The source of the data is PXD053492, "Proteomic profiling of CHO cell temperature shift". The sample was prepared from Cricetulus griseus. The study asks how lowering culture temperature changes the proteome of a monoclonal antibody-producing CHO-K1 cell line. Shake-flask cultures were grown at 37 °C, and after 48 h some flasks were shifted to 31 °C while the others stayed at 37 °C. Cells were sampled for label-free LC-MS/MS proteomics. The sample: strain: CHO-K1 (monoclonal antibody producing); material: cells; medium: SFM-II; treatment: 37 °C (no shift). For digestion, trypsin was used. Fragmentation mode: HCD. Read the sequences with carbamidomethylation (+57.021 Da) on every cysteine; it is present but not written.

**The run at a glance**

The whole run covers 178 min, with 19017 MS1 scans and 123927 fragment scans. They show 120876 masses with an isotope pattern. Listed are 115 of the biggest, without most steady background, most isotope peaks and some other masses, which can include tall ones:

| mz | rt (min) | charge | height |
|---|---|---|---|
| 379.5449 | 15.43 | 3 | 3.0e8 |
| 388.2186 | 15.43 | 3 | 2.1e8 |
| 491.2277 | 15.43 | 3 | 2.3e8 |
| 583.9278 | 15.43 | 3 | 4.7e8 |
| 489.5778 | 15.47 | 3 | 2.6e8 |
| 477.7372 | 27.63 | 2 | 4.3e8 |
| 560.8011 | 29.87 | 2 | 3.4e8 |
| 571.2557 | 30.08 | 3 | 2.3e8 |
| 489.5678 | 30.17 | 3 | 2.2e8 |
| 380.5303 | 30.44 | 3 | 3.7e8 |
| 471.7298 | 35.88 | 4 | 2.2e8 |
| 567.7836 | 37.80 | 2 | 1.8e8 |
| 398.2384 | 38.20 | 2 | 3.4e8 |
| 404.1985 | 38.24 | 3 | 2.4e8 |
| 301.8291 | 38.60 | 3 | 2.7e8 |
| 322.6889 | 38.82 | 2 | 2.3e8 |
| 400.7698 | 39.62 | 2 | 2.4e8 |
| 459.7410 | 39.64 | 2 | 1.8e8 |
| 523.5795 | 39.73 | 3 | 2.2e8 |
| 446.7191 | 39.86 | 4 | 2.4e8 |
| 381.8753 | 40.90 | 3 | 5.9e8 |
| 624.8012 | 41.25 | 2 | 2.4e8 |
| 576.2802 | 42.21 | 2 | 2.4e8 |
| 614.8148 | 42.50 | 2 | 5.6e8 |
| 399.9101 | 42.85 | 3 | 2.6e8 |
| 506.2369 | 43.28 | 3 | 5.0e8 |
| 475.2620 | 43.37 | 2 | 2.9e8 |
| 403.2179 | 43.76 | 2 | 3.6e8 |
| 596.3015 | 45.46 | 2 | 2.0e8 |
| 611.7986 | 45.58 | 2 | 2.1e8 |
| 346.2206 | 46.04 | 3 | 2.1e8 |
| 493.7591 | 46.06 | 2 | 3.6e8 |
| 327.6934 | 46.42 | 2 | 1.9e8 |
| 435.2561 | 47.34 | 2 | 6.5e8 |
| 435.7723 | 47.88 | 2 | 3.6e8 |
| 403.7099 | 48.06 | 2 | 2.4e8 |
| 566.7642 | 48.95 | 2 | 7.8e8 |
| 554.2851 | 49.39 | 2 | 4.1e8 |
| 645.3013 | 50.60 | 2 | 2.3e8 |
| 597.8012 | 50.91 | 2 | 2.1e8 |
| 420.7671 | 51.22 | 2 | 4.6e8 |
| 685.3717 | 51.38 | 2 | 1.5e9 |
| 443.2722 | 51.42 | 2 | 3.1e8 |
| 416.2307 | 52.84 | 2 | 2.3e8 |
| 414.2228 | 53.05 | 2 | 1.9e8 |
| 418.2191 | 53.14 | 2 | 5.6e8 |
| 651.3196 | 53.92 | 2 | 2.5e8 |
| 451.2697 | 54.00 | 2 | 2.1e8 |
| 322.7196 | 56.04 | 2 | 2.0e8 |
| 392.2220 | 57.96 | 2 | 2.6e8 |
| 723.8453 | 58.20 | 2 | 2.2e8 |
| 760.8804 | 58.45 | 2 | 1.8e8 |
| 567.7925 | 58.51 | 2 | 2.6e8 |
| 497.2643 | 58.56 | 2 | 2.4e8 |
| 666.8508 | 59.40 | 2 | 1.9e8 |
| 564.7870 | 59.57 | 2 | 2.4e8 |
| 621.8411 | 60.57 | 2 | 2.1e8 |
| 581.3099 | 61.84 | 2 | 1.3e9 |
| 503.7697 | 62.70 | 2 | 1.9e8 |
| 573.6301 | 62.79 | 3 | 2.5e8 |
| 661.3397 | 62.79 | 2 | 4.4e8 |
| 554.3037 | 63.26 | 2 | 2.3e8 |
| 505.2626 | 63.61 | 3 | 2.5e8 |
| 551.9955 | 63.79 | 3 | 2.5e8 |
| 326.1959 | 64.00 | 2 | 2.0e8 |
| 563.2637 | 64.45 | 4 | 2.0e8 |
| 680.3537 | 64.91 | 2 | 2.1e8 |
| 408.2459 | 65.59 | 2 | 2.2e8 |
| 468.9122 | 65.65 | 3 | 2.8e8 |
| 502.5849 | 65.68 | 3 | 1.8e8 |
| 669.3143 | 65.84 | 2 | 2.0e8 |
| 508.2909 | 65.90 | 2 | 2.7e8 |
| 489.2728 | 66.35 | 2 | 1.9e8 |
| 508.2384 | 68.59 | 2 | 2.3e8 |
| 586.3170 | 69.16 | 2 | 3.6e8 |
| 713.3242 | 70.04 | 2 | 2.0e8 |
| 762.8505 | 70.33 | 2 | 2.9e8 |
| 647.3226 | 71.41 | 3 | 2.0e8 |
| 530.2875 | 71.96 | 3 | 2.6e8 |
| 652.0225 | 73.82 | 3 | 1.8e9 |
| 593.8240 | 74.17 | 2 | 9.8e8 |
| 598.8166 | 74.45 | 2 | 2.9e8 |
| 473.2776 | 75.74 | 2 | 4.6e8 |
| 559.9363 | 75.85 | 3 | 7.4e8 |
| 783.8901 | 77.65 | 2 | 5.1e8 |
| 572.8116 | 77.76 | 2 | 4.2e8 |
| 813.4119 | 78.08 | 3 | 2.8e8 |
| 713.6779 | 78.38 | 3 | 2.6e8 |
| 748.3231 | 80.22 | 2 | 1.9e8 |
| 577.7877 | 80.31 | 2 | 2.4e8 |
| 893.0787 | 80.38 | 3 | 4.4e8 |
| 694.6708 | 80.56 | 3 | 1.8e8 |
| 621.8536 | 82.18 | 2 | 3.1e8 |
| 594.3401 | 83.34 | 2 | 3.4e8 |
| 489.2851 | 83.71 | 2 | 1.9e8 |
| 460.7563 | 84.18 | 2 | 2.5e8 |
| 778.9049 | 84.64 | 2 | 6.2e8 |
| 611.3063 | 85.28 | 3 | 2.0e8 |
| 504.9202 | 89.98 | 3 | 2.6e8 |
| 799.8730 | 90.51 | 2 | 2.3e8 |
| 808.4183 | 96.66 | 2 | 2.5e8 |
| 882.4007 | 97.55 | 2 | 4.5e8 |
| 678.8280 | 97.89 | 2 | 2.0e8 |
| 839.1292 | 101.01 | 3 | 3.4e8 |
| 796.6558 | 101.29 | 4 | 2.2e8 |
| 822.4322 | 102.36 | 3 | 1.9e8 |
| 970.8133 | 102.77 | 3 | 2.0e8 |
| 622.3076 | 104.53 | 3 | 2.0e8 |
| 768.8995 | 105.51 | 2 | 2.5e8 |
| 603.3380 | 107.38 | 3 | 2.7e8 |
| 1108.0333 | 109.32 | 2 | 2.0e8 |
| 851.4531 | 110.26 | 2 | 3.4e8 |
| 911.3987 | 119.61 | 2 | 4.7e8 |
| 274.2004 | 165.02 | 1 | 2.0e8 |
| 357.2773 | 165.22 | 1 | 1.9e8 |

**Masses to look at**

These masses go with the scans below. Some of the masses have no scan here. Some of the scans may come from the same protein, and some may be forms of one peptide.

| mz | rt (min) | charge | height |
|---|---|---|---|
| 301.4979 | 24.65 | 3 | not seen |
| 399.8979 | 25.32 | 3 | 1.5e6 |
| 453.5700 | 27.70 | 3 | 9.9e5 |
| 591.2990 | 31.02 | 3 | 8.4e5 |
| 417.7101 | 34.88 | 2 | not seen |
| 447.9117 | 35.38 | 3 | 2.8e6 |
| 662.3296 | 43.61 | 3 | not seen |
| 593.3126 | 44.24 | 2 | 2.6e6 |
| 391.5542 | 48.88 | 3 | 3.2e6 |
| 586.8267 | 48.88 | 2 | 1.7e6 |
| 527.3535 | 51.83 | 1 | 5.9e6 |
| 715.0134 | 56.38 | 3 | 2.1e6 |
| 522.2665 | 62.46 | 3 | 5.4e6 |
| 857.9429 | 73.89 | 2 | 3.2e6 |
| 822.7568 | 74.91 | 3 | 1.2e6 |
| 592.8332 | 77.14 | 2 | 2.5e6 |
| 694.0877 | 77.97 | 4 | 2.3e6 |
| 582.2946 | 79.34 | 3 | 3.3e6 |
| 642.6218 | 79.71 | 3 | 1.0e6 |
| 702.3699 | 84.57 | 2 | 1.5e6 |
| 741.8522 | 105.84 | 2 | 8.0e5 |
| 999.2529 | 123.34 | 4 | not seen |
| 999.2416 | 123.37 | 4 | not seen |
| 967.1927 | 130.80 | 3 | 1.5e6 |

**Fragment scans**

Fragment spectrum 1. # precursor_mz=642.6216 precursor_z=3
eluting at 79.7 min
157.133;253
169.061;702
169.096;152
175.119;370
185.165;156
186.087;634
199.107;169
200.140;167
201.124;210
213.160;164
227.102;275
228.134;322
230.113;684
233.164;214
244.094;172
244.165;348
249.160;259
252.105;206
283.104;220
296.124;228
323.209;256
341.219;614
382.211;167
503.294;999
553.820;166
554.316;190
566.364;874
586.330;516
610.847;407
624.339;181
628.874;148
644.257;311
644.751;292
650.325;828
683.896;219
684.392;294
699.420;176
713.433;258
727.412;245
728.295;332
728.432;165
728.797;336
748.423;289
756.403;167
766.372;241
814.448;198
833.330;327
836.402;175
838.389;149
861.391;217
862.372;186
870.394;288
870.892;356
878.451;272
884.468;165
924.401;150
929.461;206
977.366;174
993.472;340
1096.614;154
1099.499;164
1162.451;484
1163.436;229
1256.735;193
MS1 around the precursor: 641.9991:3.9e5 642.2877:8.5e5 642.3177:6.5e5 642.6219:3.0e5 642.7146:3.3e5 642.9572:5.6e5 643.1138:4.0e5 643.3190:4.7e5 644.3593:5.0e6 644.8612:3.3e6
Best hit: GQSSDKDDVDDLM[+15.9949]SQLR as its M+1 isotope (99%)
From: Nucleoprotein TPR (Tpr, A0A8C2MUJ2)
What each peak is: 169.061 b2-NH3 | 175.119 y1 | 186.087 b2 | 382.211 y6^2 | 503.294 y4 | 586.330 y5-CH4SO | 650.325 y5 | 699.420 y6-CH4SO | 814.448 y7-CH4SO | 833.330 b8 | 838.389 y15-CH4SO^2 | 861.391 y15-H2O^2 | 870.394 y15^2 | 870.892 y15^2 iso1 | 878.451 y7 | 993.472 y8 | 1162.451 b11

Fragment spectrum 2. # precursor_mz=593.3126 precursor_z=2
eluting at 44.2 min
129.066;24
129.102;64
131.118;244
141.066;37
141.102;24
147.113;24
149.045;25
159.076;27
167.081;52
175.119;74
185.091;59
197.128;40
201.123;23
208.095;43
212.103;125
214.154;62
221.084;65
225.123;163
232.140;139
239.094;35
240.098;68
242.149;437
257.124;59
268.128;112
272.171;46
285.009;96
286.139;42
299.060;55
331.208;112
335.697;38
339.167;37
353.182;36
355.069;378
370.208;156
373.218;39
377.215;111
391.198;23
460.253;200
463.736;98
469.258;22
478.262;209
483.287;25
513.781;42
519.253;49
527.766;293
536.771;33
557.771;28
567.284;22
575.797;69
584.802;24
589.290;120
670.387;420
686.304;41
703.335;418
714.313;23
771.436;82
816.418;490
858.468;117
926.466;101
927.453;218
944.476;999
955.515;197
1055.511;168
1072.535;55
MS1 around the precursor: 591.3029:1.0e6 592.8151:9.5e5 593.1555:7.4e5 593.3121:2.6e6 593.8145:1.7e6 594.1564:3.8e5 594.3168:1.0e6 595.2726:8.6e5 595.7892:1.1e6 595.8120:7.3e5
Best hit: IQQLNEEVGR (99%)
From: Nucleoprotein TPR (Tpr, A0A8C2MUJ2)
What each peak is: 175.119 y1 | 214.154 a2 | 225.123 b2-NH3 | 232.140 y2 | 242.149 b2 | 257.124 internal-QQ | 268.128 internal-EVG-H2O | 286.139 internal-EVG | 331.208 y3 | 353.182 b3-NH3 | 370.208 b3 | 460.253 y4 | 463.736 y8-H2O^2 | 483.287 b4 | 527.766 y9-H2O^2 | 536.771 y9^2 | 584.802 prec-NH3^2 | 589.290 y5 | 686.304 y6-NH3 | 703.335 y6 | 816.418 y7 | 926.466 y8-H2O | 927.453 y8-NH3 | 944.476 y8 | 1055.511 y9-NH3 | 1072.535 y9
Likely also present: ASAPSTPLSPTR (2+), giving 159.076 b2 | 373.218 y3 | 670.387 y6 | 771.436 y7 | 858.468 y8 | 955.515 y9

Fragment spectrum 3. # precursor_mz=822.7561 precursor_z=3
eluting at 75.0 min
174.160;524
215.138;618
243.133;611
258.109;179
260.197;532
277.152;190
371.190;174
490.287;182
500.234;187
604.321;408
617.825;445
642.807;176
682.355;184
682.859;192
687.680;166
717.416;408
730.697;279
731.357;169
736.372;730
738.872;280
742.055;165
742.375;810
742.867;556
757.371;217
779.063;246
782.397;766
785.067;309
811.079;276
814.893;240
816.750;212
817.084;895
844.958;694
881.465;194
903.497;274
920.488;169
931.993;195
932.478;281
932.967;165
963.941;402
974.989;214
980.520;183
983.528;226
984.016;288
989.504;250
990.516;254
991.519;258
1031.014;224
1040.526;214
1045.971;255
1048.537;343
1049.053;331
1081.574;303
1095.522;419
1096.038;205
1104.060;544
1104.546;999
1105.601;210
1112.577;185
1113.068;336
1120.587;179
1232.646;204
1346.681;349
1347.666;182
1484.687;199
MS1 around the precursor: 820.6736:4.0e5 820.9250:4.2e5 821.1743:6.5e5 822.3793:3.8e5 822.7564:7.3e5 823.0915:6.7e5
Best hit: LEQEKELLHNQNSWLNTELK (99%)
From: Nucleoprotein TPR (Tpr, A0A8C2MUJ2)
What each peak is: 215.138 a2 | 243.133 b2 | 258.109 internal-EQ | 260.197 y2 | 371.190 b3 | 490.287 y4 | 500.234 b4 | 604.321 y5 | 617.825 b10^2 | 717.416 y6 | 738.872 b12^2 | 742.375 y12^2 | 757.371 b6 | 782.397 b13^2 | 785.067 y19^3 | 816.750 prec-H2O^3 | 817.084 prec-NH3^3 | 903.497 y7 | 983.528 b8 | 984.016 y16^2 | 990.516 y8 | 991.519 y8 iso1 | 1031.014 b17-NH3^2 | 1048.537 y17^2 | 1095.522 b18-NH3^2 | 1104.060 b18^2 | 1112.577 y18^2 | 1120.587 b9 | 1232.646 y10 | 1346.681 y11

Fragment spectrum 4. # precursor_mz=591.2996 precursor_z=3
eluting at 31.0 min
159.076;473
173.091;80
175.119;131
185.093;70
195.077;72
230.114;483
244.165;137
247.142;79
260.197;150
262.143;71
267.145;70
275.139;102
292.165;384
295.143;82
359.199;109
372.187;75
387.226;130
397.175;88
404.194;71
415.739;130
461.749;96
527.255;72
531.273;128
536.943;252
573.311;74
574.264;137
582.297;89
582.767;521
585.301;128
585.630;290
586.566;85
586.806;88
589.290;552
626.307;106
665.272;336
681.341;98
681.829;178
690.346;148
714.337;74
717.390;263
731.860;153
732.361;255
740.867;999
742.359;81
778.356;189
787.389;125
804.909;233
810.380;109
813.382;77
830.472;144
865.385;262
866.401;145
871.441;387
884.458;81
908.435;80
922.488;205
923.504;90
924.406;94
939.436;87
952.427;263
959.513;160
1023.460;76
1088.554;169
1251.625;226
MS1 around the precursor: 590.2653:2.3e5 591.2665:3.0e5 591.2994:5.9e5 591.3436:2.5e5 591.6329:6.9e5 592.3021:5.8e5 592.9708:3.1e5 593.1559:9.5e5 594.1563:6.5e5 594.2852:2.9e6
Best hit: YKTQYEELKAQQDK (99%)
From: Nucleoprotein TPR (Tpr, A0A8C2MUJ2)
What each peak is: 230.114 internal-TQ | 262.143 y2 | 275.139 b2-NH3 | 292.165 b2 | 359.199 y6^2 | 372.187 y3-H2O | 415.739 y7^2 | 536.943 y13^3 | 585.301 prec-H2O^3 | 585.630 prec-NH3^3 | 589.290 y5 | 626.307 y10^2 | 681.341 y11-H2O^2 | 681.829 y11-NH3^2 | 690.346 y11^2 | 717.390 y6 | 731.860 y12-H2O^2 | 732.361 y12-NH3^2 | 740.867 y12^2 | 804.909 y13^2 | 813.382 b6 | 830.472 y7 | 924.406 b7-H2O | 959.513 y8 | 1088.554 y9 | 1251.625 y10

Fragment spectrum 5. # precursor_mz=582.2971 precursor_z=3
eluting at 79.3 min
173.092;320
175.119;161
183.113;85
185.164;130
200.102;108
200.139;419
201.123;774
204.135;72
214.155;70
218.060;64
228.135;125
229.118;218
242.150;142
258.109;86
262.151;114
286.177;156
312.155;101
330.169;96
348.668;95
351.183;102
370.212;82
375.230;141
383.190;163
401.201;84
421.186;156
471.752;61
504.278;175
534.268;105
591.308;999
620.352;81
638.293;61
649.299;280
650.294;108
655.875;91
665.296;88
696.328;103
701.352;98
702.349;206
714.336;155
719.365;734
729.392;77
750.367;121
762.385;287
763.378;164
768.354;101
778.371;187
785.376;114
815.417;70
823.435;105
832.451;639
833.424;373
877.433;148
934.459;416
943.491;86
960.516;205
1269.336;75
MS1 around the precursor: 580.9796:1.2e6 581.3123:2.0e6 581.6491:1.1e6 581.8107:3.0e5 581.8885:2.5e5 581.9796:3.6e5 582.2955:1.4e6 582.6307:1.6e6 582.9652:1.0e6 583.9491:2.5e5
Best hit: NLQEQTAQLQSELSR (99%)
From: Nucleoprotein TPR (Tpr, A0A8C2MUJ2)
What each peak is: 173.092 internal-TA | 175.119 y1 | 183.113 internal-LS-H2O | 200.102 internal-AQ | 200.139 a2 | 201.123 internal-LS | 214.155 internal-LQ-CO | 228.135 b2 | 242.150 internal-LQ | 258.109 internal-QE | 262.151 y2 | 351.183 y6-H2O^2 | 375.230 y3 | 471.752 y8-H2O^2 | 504.278 y4 | 591.308 y5 | 696.328 b6-H2O | 701.352 y6-H2O | 702.349 y6-NH3 | 714.336 b6 | 719.365 y6 | 750.367 y13-H2O^2 | 768.354 b7-NH3 | 785.376 b7 | 815.417 y7-NH3 | 832.451 y7 | 943.491 y8-NH3 | 960.516 y8
Likely also present: DITALDLGCGK (2+), giving 204.135 y2 | 229.118 b2 | 401.201 b4 | 421.186 y4 | 534.268 y5 | 649.299 y6 | 762.385 y7 | 934.459 y9

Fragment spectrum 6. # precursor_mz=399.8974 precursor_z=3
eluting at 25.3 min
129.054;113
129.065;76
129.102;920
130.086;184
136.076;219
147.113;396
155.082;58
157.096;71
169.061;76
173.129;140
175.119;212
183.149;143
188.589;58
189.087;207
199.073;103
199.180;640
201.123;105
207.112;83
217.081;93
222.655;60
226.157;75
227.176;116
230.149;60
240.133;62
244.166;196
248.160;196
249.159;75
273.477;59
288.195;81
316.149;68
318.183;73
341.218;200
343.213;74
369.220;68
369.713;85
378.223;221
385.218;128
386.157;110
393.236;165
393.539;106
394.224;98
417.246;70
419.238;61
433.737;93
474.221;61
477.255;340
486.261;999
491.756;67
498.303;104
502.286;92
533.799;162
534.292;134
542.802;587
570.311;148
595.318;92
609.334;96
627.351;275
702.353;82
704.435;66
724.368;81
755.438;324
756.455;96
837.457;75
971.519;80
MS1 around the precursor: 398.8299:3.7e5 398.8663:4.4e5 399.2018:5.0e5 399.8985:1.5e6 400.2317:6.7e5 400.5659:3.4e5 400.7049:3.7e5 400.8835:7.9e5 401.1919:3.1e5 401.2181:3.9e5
Best hit: LLSEKEIHTK (99%)
From: Nucleoprotein TPR (Tpr, A0A8C2MUJ2)
What each peak is: 129.102 y1-H2O | 130.086 y1-NH3 | 147.113 y1 | 173.129 internal-LS-CO | 189.087 internal-SE-CO | 199.073 internal-SE-H2O | 199.180 a2 | 201.123 internal-LS | 217.081 internal-SE | 227.176 b2 | 230.149 y2-H2O | 248.160 y2 | 369.220 y6-H2O^2 | 369.713 y6-NH3^2 | 378.223 y6^2 | 385.218 y3 | 394.224 prec-NH3^3 | 433.737 y7-H2O^2 | 474.221 internal-SEKE | 477.255 y8-H2O^2 | 486.261 y8^2 | 498.303 y4 | 533.799 y9-H2O^2 | 534.292 y9-NH3^2 | 542.802 y9^2 | 609.334 y5-H2O | 627.351 y5 | 755.438 y6 | 971.519 y8

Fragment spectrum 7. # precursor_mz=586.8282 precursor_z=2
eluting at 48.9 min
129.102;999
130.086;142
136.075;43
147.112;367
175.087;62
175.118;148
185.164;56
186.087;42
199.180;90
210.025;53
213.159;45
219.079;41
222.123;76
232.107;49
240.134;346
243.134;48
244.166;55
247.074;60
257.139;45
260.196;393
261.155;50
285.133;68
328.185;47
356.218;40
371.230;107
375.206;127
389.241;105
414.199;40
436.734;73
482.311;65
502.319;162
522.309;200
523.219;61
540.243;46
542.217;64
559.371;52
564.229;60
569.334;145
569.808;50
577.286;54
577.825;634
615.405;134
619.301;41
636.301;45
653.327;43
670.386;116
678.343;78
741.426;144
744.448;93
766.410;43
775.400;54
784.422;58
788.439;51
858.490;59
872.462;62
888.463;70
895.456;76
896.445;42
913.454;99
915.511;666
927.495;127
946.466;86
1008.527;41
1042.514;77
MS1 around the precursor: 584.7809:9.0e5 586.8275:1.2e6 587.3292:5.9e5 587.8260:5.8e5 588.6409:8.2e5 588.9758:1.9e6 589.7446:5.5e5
Best hit: EKGNEILELK (99%)
From: Nucleoprotein TPR (Tpr, A0A8C2MUJ2)
What each peak is: 129.102 y1-H2O | 130.086 y1-NH3 | 147.112 y1 | 240.134 b2-H2O | 243.134 internal-EI | 260.196 y2 | 356.218 internal-EIL | 371.230 y3-H2O | 389.241 y3 | 414.199 internal-GNEI | 502.319 y4 | 522.309 y9^2 | 540.243 b5-H2O | 577.825 prec-H2O^2 | 615.405 y5 | 653.327 b6-H2O | 744.448 y6 | 766.410 b7-H2O | 784.422 b7 | 858.490 y7 | 895.456 b8-H2O | 913.454 b8 | 915.511 y8 | 1008.527 b9-H2O

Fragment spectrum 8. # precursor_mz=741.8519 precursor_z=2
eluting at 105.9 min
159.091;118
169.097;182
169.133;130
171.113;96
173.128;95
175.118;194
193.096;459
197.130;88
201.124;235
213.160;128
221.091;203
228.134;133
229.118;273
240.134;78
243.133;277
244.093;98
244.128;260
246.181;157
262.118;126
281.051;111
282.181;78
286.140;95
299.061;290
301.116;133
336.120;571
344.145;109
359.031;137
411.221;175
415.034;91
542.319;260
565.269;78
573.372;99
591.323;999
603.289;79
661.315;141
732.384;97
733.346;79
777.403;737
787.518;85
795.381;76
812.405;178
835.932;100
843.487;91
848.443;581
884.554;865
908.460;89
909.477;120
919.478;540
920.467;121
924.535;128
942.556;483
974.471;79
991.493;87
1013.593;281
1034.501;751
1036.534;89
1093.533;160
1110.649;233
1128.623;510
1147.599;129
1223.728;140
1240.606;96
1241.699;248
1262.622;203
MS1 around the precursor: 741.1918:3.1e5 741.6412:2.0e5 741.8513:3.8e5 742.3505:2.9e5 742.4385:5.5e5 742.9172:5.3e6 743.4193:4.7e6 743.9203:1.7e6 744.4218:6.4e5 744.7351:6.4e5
Best hit: GYDLDAAWPTFAR (99%)
From: FYVE and coiled-coil domain-containing protein 1 (I79_015451, G3HWT7)
What each peak is: 159.091 immonium W | 175.118 y1 | 193.096 a2 | 221.091 b2 | 336.120 b3 | 344.145 internal-DLD | 591.323 y5 | 733.346 prec-NH3^2 | 777.403 y6 | 848.443 y7 | 919.478 y8 | 1034.501 y9 | 1147.599 y10 | 1262.622 y11

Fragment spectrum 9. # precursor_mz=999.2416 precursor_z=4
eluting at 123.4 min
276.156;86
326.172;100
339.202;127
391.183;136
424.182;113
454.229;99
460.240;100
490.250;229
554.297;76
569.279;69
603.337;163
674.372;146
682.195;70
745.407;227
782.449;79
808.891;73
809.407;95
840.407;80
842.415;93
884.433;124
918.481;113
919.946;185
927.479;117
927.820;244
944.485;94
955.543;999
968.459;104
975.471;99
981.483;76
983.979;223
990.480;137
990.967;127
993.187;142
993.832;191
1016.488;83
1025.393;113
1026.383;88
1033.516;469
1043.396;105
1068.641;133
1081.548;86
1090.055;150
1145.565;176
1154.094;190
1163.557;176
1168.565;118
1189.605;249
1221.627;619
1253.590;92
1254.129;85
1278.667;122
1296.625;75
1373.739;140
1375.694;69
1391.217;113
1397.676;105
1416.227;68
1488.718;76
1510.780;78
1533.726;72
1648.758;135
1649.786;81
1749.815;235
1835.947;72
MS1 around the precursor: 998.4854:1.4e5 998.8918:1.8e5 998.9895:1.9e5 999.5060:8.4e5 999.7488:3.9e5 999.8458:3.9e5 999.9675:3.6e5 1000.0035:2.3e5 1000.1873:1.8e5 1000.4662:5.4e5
Best hit: LKEAEEAASSFPDLQAQLVQAEQLTQSLQEAAHQER (90%)
From: FYVE and coiled-coil domain-containing protein 1 (I79_015451, G3HWT7)
What each peak is: 326.172 internal-PDL | 454.229 internal-PDLQ | 569.279 y4 | 808.891 b15^2 | 840.407 y7 | 842.415 b8 | 884.433 y15^2 | 919.946 y16^2 | 944.485 y25^3 | 968.459 y8 | 975.471 y17-NH3^2 | 983.979 y17^2 | 1016.488 b10 | 1033.516 y18^2 | 1081.548 y9 | 1090.055 y19^2 | 1145.565 b11-H2O | 1154.094 y20^2 | 1163.557 b11 | 1168.565 y10 | 1189.605 y21^2 | 1296.625 y11 | 1397.676 y12 | 1416.227 y25^2 | 1488.718 b14 | 1510.780 y13

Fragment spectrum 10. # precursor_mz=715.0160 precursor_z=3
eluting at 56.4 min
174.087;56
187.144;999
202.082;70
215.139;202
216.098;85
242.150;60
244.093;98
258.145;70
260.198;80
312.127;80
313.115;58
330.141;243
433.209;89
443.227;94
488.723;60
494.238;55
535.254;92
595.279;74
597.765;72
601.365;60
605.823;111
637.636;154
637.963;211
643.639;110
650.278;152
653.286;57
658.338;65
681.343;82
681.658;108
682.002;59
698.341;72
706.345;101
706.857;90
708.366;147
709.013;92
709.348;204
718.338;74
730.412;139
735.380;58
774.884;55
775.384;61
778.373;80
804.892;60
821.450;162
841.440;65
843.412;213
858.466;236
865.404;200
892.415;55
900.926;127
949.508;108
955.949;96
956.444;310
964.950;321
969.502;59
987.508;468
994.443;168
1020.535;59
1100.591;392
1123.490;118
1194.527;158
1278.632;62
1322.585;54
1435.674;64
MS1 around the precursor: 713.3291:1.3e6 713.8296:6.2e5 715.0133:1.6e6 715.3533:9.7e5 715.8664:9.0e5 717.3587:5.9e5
Best hit: TIQDHLLQAEESKDQMEK (99%)
From: Nucleoprotein TPR (Tpr, A0A8C2MUJ2)
What each peak is: 187.144 a2 | 215.139 b2 | 216.098 internal-QD-CO | 242.150 internal-IQ | 244.093 internal-QD | 258.145 y2-H2O | 433.209 y7^2 | 488.723 y8-H2O^2 | 494.238 internal-IQDH | 535.254 y4 | 595.279 b5 | 597.765 y10^2 | 643.639 y16^3 | 650.278 y5 | 653.286 y11-NH3^2 | 708.366 b6 | 709.013 prec-H2O^3 | 709.348 prec-NH3^3 | 718.338 y12^2 | 774.884 y13^2 | 775.384 y13^2 iso1 | 778.373 y6 | 804.892 b14^2 | 821.450 b7 | 843.412 y14^2 | 865.404 y7 | 892.415 y15-NH3^2 | 900.926 y15^2 | 949.508 b8 | 955.949 y16-H2O^2 | 956.444 y16-NH3^2 | 964.950 y16^2 | 994.443 y8 | 1020.535 b9 | 1123.490 y9 | 1194.527 y10 | 1278.632 b11 | 1322.585 y11 | 1435.674 y12

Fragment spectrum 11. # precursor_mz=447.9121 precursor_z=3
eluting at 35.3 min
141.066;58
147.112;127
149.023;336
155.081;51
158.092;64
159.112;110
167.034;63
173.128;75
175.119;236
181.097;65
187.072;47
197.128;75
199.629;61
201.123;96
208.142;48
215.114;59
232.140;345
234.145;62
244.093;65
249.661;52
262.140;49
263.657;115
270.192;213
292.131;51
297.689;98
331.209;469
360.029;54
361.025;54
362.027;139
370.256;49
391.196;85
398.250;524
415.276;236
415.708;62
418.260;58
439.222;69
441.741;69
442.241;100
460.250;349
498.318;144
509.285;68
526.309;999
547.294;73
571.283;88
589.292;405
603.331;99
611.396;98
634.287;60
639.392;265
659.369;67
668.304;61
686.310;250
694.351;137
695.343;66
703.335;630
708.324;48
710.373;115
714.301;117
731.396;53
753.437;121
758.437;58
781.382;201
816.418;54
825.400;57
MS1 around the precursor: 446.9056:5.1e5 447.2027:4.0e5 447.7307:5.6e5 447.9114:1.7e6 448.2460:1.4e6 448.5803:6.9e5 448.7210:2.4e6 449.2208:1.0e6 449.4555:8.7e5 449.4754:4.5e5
Relative to scan 2, the neutral mass is about 156.10 Da heavier. Shared peaks include scan 2's y1, y2, y3, y4, y5, y6 and y7. Shifted by that mass: scan 2's b2 to 398.250 (b3 here), b3 to 526.309 (b4 here), b4 to 639.392 (b5 here).
Best hit: RIQQLNEEVGR (99%)
From: Nucleoprotein TPR (Tpr, A0A8C2MUJ2)
What each peak is: 158.092 y1-NH3 | 175.119 y1 | 199.629 b3^2 | 215.114 y2-NH3 | 232.140 y2 | 244.093 internal-NE | 263.657 b4^2 | 270.192 b2 | 331.209 y3 | 370.256 a3 | 398.250 b3 | 441.741 b7^2 | 442.241 prec-NH3^3 | 460.250 y4 | 509.285 b4-NH3 | 526.309 b4 | 571.283 y5-H2O | 589.292 y5 | 611.396 a5 | 639.392 b5 | 686.310 y6-NH3 | 703.335 y6 | 753.437 b6 | 816.418 y7

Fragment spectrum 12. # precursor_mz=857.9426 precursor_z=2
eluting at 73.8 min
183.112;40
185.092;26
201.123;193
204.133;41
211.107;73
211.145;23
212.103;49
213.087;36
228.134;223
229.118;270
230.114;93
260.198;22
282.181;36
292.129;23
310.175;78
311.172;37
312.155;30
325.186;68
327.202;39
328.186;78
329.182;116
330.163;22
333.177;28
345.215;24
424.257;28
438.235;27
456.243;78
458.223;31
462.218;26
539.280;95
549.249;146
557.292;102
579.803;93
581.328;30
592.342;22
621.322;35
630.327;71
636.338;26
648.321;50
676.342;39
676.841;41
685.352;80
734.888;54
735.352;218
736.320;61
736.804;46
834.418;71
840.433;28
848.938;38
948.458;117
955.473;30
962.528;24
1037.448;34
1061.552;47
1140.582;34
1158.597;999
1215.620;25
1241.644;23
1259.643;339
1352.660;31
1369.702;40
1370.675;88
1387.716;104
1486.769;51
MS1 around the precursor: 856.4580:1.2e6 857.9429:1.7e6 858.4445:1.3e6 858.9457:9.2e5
Best hit: EVVQTPLNVSVSEEGK (99%)
From: Nucleoprotein TPR (Tpr, A0A8C2MUJ2)
What each peak is: 201.123 a2 | 204.133 y2 | 211.107 b2-H2O | 211.145 internal-PL | 212.103 internal-QT-H2O | 228.134 internal-VQ | 229.118 b2 | 230.114 internal-QT | 310.175 b3-H2O | 311.172 internal-VQT-H2O | 325.186 internal-PLN | 327.202 internal-VVQ | 328.186 b3 | 329.182 internal-VQT | 333.177 y3 | 424.257 internal-PLNV | 438.235 b4-H2O | 456.243 b4 | 462.218 y4 | 539.280 b5-H2O | 549.249 y5 | 557.292 b5 | 579.803 y11^2 | 621.322 y12-H2O^2 | 630.327 y12^2 | 636.338 b6-H2O | 648.321 y6 | 685.352 y13-H2O^2 | 734.888 y14-H2O^2 | 735.352 y7 | 834.418 y8 | 848.938 prec-H2O^2 | 948.458 y9 | 962.528 b9-H2O | 1061.552 y10 | 1140.582 y11-H2O | 1158.597 y11 | 1241.644 y12-H2O | 1259.643 y12 | 1369.702 y13-H2O | 1370.675 y13-NH3 | 1387.716 y13 | 1486.769 y14

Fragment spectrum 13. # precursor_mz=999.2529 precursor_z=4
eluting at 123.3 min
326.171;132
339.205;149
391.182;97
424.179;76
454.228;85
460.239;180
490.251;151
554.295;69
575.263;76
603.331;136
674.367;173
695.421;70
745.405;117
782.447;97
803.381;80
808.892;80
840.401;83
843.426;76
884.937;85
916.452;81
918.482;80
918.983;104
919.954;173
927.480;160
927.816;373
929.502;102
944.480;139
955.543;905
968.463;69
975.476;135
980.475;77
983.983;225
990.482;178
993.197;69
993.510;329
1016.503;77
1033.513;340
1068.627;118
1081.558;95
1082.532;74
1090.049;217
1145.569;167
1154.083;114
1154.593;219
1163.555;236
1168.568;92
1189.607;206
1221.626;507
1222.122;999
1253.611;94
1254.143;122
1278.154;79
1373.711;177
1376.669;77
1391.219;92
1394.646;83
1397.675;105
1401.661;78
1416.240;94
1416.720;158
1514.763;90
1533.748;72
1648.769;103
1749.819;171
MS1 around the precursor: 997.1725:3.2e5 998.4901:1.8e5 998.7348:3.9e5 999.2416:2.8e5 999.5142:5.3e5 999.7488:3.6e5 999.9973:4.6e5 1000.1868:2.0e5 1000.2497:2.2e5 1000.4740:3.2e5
Same precursor as scan 9 and at about the same time. The peaks in common include that scan's y16^2, y17^2, y18^2, y19^2, y20^2, y21^2, y25^2 and y25^3.
Best hit: LKEAEEAASSFPDLQAQLVQAEQLTQSLQEAAHQER (90%)
From: FYVE and coiled-coil domain-containing protein 1 (I79_015451, G3HWT7)
What each peak is: 326.171 internal-PDL | 454.228 internal-PDLQ | 808.892 b15^2 | 840.401 y7 | 919.954 y16^2 | 944.480 y25^3 | 968.463 y8 | 975.476 y17-NH3^2 | 983.983 y17^2 | 993.510 y26^3 | 1016.503 b10 | 1033.513 y18^2 | 1081.558 y9 | 1090.049 y19^2 | 1145.569 b11-H2O | 1154.083 y20^2 | 1154.593 y20^2 iso1 | 1163.555 b11 | 1168.568 y10 | 1189.607 y21^2 | 1253.611 y22^2 | 1397.675 y12 | 1416.240 y25^2 | 1749.819 y15-H2O

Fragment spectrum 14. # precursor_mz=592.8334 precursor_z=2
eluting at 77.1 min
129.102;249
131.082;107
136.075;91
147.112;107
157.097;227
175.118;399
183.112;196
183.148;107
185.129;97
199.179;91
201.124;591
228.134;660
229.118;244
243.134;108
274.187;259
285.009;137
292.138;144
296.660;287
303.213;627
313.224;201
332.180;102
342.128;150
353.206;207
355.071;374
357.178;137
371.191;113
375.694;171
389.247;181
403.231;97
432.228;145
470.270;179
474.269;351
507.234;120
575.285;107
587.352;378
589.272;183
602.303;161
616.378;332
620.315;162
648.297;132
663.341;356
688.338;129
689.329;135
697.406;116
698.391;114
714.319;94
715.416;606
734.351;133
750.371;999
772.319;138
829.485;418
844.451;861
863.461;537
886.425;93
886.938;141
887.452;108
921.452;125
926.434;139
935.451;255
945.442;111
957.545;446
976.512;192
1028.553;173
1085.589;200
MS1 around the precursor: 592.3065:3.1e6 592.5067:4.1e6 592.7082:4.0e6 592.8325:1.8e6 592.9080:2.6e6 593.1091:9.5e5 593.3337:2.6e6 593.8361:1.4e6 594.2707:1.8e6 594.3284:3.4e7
Best hit: VGALEQLAEVR (99%)
From: FYVE and coiled-coil domain-containing protein 1 (I79_015451, G3HWT7)
What each peak is: 129.102 a2 | 157.097 b2 | 175.118 y1 | 228.134 b3 | 274.187 y2 | 371.191 internal-LEQ | 403.231 y3 | 470.270 y8-H2O^2 | 474.269 y4 | 587.352 y5 | 697.406 y6-H2O | 698.391 y6-NH3 | 715.416 y6 | 844.451 y7 | 957.545 y8 | 1085.589 y10
Likely also present: LPGHAGSINEVAFHPDEPIILSASSDKR (5+), giving 303.213 y2 | 620.315 b7 | 663.341 y6 | 750.371 y7 | 863.461 y8

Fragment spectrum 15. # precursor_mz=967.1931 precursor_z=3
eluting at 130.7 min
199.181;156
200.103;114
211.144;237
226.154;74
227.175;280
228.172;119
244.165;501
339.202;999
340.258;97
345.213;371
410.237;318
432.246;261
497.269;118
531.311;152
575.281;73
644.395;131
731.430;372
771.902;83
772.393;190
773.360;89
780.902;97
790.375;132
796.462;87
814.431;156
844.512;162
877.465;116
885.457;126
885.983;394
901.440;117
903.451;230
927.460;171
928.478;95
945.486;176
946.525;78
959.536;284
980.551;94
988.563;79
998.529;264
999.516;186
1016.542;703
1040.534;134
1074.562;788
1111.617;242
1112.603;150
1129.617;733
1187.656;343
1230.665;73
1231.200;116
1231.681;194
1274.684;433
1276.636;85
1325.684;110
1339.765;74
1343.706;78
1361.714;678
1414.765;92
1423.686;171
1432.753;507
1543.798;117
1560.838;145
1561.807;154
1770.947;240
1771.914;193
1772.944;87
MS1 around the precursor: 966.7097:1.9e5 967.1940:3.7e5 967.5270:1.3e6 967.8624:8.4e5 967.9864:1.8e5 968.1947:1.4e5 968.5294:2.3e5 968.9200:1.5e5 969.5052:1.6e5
Best hit: ILLSQTTGMAIPLQASSLDDISLVSTPK (99%)
From: Nucleoprotein TPR (Tpr, A0A8C2MUJ2)
What each peak is: 199.181 a2 | 200.103 internal-QA | 211.144 internal-IP | 226.154 y2-H2O | 227.175 b2 | 244.165 y2 | 339.202 internal-PLQ | 340.258 b3 | 345.213 y3 | 410.237 internal-PLQA | 432.246 y4 | 497.269 internal-PLQAS | 531.311 y5 | 644.395 y6 | 731.430 y7 | 771.902 y15-H2O^2 | 772.393 y15-NH3^2 | 780.902 y15^2 | 796.462 b8-H2O | 844.512 y8 | 877.465 y17-NH3^2 | 885.983 y17^2 | 928.478 b9-NH3 | 959.536 y9 | 998.529 b10-H2O | 999.516 b10-NH3 | 1016.542 b10 | 1074.562 y10 | 1111.617 b11-H2O | 1112.603 b11-NH3 | 1129.617 b11 | 1187.656 y11 | 1274.684 y12 | 1339.765 b13 | 1343.706 y13-H2O | 1361.714 y13 | 1432.753 y14 | 1543.798 y15-NH3 | 1770.947 y17

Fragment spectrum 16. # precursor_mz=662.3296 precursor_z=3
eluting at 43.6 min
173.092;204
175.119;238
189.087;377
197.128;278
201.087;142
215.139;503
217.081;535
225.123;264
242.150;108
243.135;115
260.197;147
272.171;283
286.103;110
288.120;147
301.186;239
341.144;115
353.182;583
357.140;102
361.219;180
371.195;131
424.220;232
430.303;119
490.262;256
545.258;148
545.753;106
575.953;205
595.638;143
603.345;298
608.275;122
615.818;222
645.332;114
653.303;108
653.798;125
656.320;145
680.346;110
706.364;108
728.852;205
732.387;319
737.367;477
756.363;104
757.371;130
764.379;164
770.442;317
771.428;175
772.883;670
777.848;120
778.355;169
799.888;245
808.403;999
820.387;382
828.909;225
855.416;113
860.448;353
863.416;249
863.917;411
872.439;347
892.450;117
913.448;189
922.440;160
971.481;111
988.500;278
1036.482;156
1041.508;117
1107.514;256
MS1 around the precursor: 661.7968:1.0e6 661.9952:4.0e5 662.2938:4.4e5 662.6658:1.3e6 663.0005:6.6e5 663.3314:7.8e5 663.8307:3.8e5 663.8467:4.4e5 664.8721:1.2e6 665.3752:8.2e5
Best hit: AEKDTQFHQEPGADVALK as its M+1 isotope (60%)
From: FYVE and coiled-coil domain-containing protein 1 (I79_015451, G3HWT7), if the peptide is right
What each peak is: 173.092 a2 | 201.087 b2 | 260.197 y2 | 301.186 a3 | 430.303 y4 | 545.258 b5 | 656.320 prec-NH3^3 | 770.442 y8 | 777.848 b14^2 | 778.355 b14^2 iso1 | 820.387 b7 | 892.450 y16^2

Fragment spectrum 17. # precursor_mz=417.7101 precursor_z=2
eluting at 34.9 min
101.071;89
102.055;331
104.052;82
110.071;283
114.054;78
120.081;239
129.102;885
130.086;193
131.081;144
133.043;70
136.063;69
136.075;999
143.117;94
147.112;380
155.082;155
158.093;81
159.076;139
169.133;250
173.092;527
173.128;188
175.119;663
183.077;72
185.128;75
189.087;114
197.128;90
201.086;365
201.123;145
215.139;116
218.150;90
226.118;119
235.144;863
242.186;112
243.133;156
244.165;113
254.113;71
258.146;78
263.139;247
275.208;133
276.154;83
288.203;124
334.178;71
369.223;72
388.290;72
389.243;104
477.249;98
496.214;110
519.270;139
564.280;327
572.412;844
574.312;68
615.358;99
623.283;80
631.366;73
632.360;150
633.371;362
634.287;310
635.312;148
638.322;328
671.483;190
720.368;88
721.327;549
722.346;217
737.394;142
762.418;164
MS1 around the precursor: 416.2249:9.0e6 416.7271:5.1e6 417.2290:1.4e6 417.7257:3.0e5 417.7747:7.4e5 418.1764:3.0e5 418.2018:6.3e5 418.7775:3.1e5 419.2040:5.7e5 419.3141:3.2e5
Best hit: LSDCLAR (90%)
From: FYVE and coiled-coil domain-containing protein 1 (I79_015451, G3HWT7)
What each peak is: 133.043 immonium C(cam) | 158.093 y1-NH3 | 173.128 a2 | 175.119 y1 | 201.123 b2 | 519.270 y4 | 721.327 y6

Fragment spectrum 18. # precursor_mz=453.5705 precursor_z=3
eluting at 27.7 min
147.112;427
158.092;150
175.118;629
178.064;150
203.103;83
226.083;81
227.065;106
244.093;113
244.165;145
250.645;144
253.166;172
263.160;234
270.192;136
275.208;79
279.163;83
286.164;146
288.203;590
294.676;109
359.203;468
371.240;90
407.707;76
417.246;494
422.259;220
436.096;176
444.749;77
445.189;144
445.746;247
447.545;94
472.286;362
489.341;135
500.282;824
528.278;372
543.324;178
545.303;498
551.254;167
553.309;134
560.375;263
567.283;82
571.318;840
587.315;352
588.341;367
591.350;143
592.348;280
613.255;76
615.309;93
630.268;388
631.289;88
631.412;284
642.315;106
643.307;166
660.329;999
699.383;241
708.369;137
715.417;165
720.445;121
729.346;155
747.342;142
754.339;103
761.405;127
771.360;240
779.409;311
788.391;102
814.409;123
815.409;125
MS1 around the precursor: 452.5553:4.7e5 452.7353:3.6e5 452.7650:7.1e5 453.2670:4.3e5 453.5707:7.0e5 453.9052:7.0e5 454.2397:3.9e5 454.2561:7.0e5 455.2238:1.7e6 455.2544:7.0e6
Best hit: LRTEAQDQELR (99%)
From: FYVE and coiled-coil domain-containing protein 1 (I79_015451, G3HWT7)
What each peak is: 158.092 y1-NH3 | 175.118 y1 | 244.093 internal-QD | 250.645 b4^2 | 253.166 b2-NH3 | 270.192 b2 | 286.164 b5^2 | 288.203 y2 | 371.240 b3 | 407.707 b7^2 | 417.246 y3 | 472.286 a4 | 500.282 b4 | 528.278 y4-NH3 | 543.324 a5 | 545.303 y4 | 553.309 b5-H2O | 571.318 b5 | 642.315 y5-H2O | 643.307 y5-NH3 | 660.329 y5 | 699.383 b6 | 771.360 y6-NH3 | 788.391 y6 | 814.409 b7 | 815.409 b7 iso1
Likely also present: KSPDSDVAATLKK (3+), giving 147.112 y1 | 275.208 y2 | 489.341 y4 | 560.375 y5 | 630.268 b6 | 631.412 y6 | 729.346 b7

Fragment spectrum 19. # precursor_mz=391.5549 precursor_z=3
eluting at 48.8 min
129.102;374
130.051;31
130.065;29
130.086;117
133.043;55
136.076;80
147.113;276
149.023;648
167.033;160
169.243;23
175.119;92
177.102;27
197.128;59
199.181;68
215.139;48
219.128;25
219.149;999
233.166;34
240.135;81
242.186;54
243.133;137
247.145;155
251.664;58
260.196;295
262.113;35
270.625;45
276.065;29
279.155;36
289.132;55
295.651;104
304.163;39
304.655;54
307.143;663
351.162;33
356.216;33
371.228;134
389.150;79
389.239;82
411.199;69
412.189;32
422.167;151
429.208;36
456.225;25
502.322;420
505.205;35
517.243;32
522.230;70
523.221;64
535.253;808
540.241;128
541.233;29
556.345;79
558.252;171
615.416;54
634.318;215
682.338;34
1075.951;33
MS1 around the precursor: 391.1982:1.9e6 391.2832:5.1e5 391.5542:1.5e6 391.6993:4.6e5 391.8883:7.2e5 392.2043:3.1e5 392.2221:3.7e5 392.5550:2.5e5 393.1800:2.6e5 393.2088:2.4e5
Same neutral mass as scan 7, in a different charge state and at about the same time. The peaks in common include scan 7's y1, y2, y3 and y4.
Best hit: EKGNEILELK (99%)
From: Nucleoprotein TPR (Tpr, A0A8C2MUJ2)
What each peak is: 129.102 y1-H2O | 130.086 y1-NH3 | 147.113 y1 | 240.135 b2-H2O | 242.186 y2-H2O | 251.664 y4^2 | 260.196 y2 | 270.625 b5-H2O^2 | 356.216 internal-EIL | 371.228 y3-H2O | 389.239 y3 | 411.199 b4-H2O | 429.208 b4 | 502.322 y4 | 540.241 b5-H2O | 558.252 b5

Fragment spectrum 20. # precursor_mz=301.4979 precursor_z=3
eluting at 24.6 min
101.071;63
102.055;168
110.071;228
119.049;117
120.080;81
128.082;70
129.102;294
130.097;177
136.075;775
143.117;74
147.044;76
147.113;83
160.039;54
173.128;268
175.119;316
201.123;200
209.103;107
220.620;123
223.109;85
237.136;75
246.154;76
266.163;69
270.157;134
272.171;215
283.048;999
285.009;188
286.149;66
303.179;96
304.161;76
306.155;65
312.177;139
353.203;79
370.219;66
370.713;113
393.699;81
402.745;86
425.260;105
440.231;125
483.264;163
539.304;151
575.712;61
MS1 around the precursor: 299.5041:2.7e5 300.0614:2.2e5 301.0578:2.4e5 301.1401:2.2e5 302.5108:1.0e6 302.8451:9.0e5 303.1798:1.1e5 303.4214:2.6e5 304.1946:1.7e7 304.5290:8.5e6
Best hit: YSLVHQR (99%)
From: FYVE and coiled-coil domain-containing protein 1 (I79_015451, G3HWT7)
What each peak is: 101.071 immonium Q | 110.071 immonium H | 136.075 immonium Y | 175.119 y1 | 220.620 y3^2 | 223.109 a2 | 270.157 y4^2 | 286.149 y2-NH3 | 303.179 y2 | 370.219 y6^2 | 440.231 y3 | 539.304 y4

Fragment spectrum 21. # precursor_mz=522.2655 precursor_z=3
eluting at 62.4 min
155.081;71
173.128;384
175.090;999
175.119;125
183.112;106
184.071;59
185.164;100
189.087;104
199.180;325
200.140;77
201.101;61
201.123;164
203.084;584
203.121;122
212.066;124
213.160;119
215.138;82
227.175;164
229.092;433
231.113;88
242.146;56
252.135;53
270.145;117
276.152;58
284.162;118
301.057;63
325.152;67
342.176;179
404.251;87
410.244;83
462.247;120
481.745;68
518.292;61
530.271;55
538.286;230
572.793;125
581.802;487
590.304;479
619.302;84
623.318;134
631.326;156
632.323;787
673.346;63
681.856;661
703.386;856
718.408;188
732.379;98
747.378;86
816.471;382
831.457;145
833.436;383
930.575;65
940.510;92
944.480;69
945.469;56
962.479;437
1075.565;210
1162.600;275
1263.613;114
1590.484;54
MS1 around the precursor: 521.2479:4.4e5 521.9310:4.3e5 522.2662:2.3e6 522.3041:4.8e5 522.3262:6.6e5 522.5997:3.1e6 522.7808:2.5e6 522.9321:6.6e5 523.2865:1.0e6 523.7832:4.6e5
Best hit: AMVTSLEDSLNKEK (99%)
From: Nucleoprotein TPR (Tpr, A0A8C2MUJ2)
What each peak is: 173.128 internal-VT-CO | 175.090 a2 | 183.112 internal-VT-H2O | 189.087 internal-TS | 201.123 internal-VT | 203.084 b2 | 276.152 y2 | 404.251 y3 | 481.745 y8^2 | 518.292 y4 | 538.286 y9^2 | 572.793 y10-H2O^2 | 581.802 y10^2 | 623.318 y11-H2O^2 | 632.323 y11^2 | 673.346 y12-NH3^2 | 681.856 y12^2 | 718.408 y6 | 747.378 y13^2 | 833.436 y7 | 944.480 y8-H2O | 962.479 y8 | 1075.565 y9 | 1162.600 y10
Likely also present: NNIIQTWR (2+), giving 175.119 y1 | 229.092 b2 | 342.176 b3 | 462.247 y3 | 590.304 y4 | 703.386 y5 | 816.471 y6

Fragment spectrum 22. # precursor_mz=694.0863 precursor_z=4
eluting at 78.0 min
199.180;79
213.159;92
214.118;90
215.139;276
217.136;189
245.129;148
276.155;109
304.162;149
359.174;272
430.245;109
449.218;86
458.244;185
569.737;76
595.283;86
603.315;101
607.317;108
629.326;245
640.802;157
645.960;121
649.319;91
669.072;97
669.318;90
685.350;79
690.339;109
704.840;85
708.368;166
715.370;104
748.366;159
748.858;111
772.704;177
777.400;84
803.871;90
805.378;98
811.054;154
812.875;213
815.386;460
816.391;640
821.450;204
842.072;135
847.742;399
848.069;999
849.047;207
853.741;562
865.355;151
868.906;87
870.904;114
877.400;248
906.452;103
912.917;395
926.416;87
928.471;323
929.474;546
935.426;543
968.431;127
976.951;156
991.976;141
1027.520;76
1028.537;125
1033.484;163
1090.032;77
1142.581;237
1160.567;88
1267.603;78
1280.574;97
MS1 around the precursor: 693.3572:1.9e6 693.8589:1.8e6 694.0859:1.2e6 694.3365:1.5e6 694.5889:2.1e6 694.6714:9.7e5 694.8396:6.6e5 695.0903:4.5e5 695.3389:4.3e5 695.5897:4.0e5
Relative to scan 10, this peptide measures about 630.29 Da heavier. Recurring here: that scan's b2, b5, b6 and b7. Shifted by that mass, divided by the ion's charge: that scan's y5 to 1280.574 (y10 here), y7^2 to 748.366 (y12^2 here), y10^2 to 912.917 (y15^2 here), y12^2 to 1033.484 (y17^2 here), y13^2 to 1090.032 (y18^2 here).
Best hit: TIQDHLLQAEESKDQMEKEMLEK (99%)
From: Nucleoprotein TPR (Tpr, A0A8C2MUJ2)
What each peak is: 215.139 b2 | 276.155 y2 | 595.283 b5 | 640.802 y10^2 | 649.319 y5 | 704.840 y11^2 | 708.368 b6 | 748.366 y12^2 | 772.704 y19^3 | 803.871 y13-H2O^2 | 811.054 y20^3 | 812.875 y13^2 | 821.450 b7 | 853.741 y21^3 | 877.400 y14^2 | 906.452 y7 | 912.917 y15^2 | 968.431 y16-NH3^2 | 976.951 y16^2 | 1033.484 y17^2 | 1090.032 y18^2 | 1280.574 y10
Likely also present: IMNVIGEPIDER (2+), giving 245.129 b2 | 304.162 y2 | 359.174 b3 | 458.244 b4 | 629.326 y5 | 815.386 y7 | 928.471 y8

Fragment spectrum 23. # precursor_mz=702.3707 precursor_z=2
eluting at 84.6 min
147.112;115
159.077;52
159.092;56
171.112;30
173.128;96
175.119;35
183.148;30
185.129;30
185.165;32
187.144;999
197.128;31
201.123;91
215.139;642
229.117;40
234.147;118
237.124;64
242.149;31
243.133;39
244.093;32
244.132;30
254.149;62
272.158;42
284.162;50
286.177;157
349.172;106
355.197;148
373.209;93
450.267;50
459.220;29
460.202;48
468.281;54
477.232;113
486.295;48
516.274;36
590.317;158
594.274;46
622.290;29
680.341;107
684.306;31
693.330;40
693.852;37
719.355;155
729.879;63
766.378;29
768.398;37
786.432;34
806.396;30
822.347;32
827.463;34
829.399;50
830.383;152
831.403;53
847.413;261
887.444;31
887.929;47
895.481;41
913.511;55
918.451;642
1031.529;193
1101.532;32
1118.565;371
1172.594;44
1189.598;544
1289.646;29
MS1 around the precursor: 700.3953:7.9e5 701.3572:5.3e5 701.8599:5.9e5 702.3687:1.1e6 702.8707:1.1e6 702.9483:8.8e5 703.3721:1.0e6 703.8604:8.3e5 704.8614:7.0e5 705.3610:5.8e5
Best hit: TLASLAQELQDSK (99%)
From: FYVE and coiled-coil domain-containing protein 1 (I79_015451, G3HWT7)
What each peak is: 147.112 y1 | 159.077 internal-AS | 173.128 internal-SL-CO | 185.129 internal-LA | 187.144 a2 | 197.128 b2-H2O | 201.123 internal-SL | 215.139 b2 | 234.147 y2 | 242.149 internal-LQ | 243.133 internal-EL | 244.093 internal-QD | 254.149 internal-LAS-H2O | 272.158 internal-LAS | 286.177 b3 | 349.172 y3 | 355.197 b4-H2O | 373.209 b4 | 459.220 y4-H2O | 460.202 y4-NH3 | 468.281 b5-H2O | 477.232 y4 | 486.295 b5 | 516.274 y9^2 | 590.317 y5 | 693.852 prec-NH3^2 | 719.355 y6 | 829.399 y7-H2O | 830.383 y7-NH3 | 847.413 y7 | 918.451 y8 | 1031.529 y9 | 1101.532 y10-NH3 | 1118.565 y10 | 1172.594 y11-NH3 | 1189.598 y11

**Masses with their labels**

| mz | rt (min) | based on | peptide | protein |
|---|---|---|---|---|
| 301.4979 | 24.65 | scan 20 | YSLVHQR | FYVE and coiled-coil domain-containing protein 1 (G3HWT7) |
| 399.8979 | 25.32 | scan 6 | LLSEKEIHTK | Tpr |
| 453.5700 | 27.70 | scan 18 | LRTEAQDQELR | FYVE and coiled-coil domain-containing protein 1 (G3HWT7) |
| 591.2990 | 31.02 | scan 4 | YKTQYEELKAQQDK | Tpr |
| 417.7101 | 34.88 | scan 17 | LSDCLAR | FYVE and coiled-coil domain-containing protein 1 (G3HWT7) |
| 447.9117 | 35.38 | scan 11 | RIQQLNEEVGR | Tpr |
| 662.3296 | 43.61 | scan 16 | AEKDTQFHQEPGADVALK as its M+1 isotope (uncertain) | FYVE and coiled-coil domain-containing protein 1 (G3HWT7), if the peptide is right |
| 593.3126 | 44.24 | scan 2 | IQQLNEEVGR | Tpr |
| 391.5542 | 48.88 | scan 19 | EKGNEILELK | Tpr |
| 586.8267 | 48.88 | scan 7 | EKGNEILELK | Tpr |
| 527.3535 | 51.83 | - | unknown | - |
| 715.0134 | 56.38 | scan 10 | TIQDHLLQAEESKDQMEK | Tpr |
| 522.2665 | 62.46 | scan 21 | AMVTSLEDSLNKEK | Tpr |
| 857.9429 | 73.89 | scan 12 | EVVQTPLNVSVSEEGK | Tpr |
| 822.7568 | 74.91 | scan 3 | LEQEKELLHNQNSWLNTELK | Tpr |
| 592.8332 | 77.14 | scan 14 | VGALEQLAEVR | FYVE and coiled-coil domain-containing protein 1 (G3HWT7) |
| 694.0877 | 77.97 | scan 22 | TIQDHLLQAEESKDQMEKEMLEK | Tpr |
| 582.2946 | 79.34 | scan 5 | NLQEQTAQLQSELSR | Tpr |
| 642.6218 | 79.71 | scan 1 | GQSSDKDDVDDLM[+15.9949]SQLR as its M+1 isotope | Tpr |
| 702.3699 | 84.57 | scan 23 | TLASLAQELQDSK | FYVE and coiled-coil domain-containing protein 1 (G3HWT7) |
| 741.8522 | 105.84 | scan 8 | GYDLDAAWPTFAR | FYVE and coiled-coil domain-containing protein 1 (G3HWT7) |
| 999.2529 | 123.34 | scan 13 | LKEAEEAASSFPDLQAQLVQAEQLTQSLQEAAHQER | FYVE and coiled-coil domain-containing protein 1 (G3HWT7) |
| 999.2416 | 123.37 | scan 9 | LKEAEEAASSFPDLQAQLVQAEQLTQSLQEAAHQER | FYVE and coiled-coil domain-containing protein 1 (G3HWT7) |
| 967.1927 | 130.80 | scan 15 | ILLSQTTGMAIPLQASSLDDISLVSTPK | Tpr |

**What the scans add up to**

- Scans 1, 2, 3, 4, 5, 6, 7, 10, 11, 12, 15, 19, 21 and 22: 13 peptides of Nucleoprotein TPR (Tpr, A0A8C2MUJ2). These scans cover residues 253-272, 284-293, 393-415, 686-713, 996-1012, 1037-1050, 1246-1261, 1427-1447, 1511-1524 and 1583-1597 of its 2431 residues.
- Scans 8, 9, 13, 14, 17, 18, 20 and 23: 7 peptides of FYVE and coiled-coil domain-containing protein 1 (I79_015451, G3HWT7). These scans cover residues 148-154, 206-218, 396-402, 571-581, 736-746, 935-947 and 975-1010 of its 1488 residues. Scan 16 may belong here too.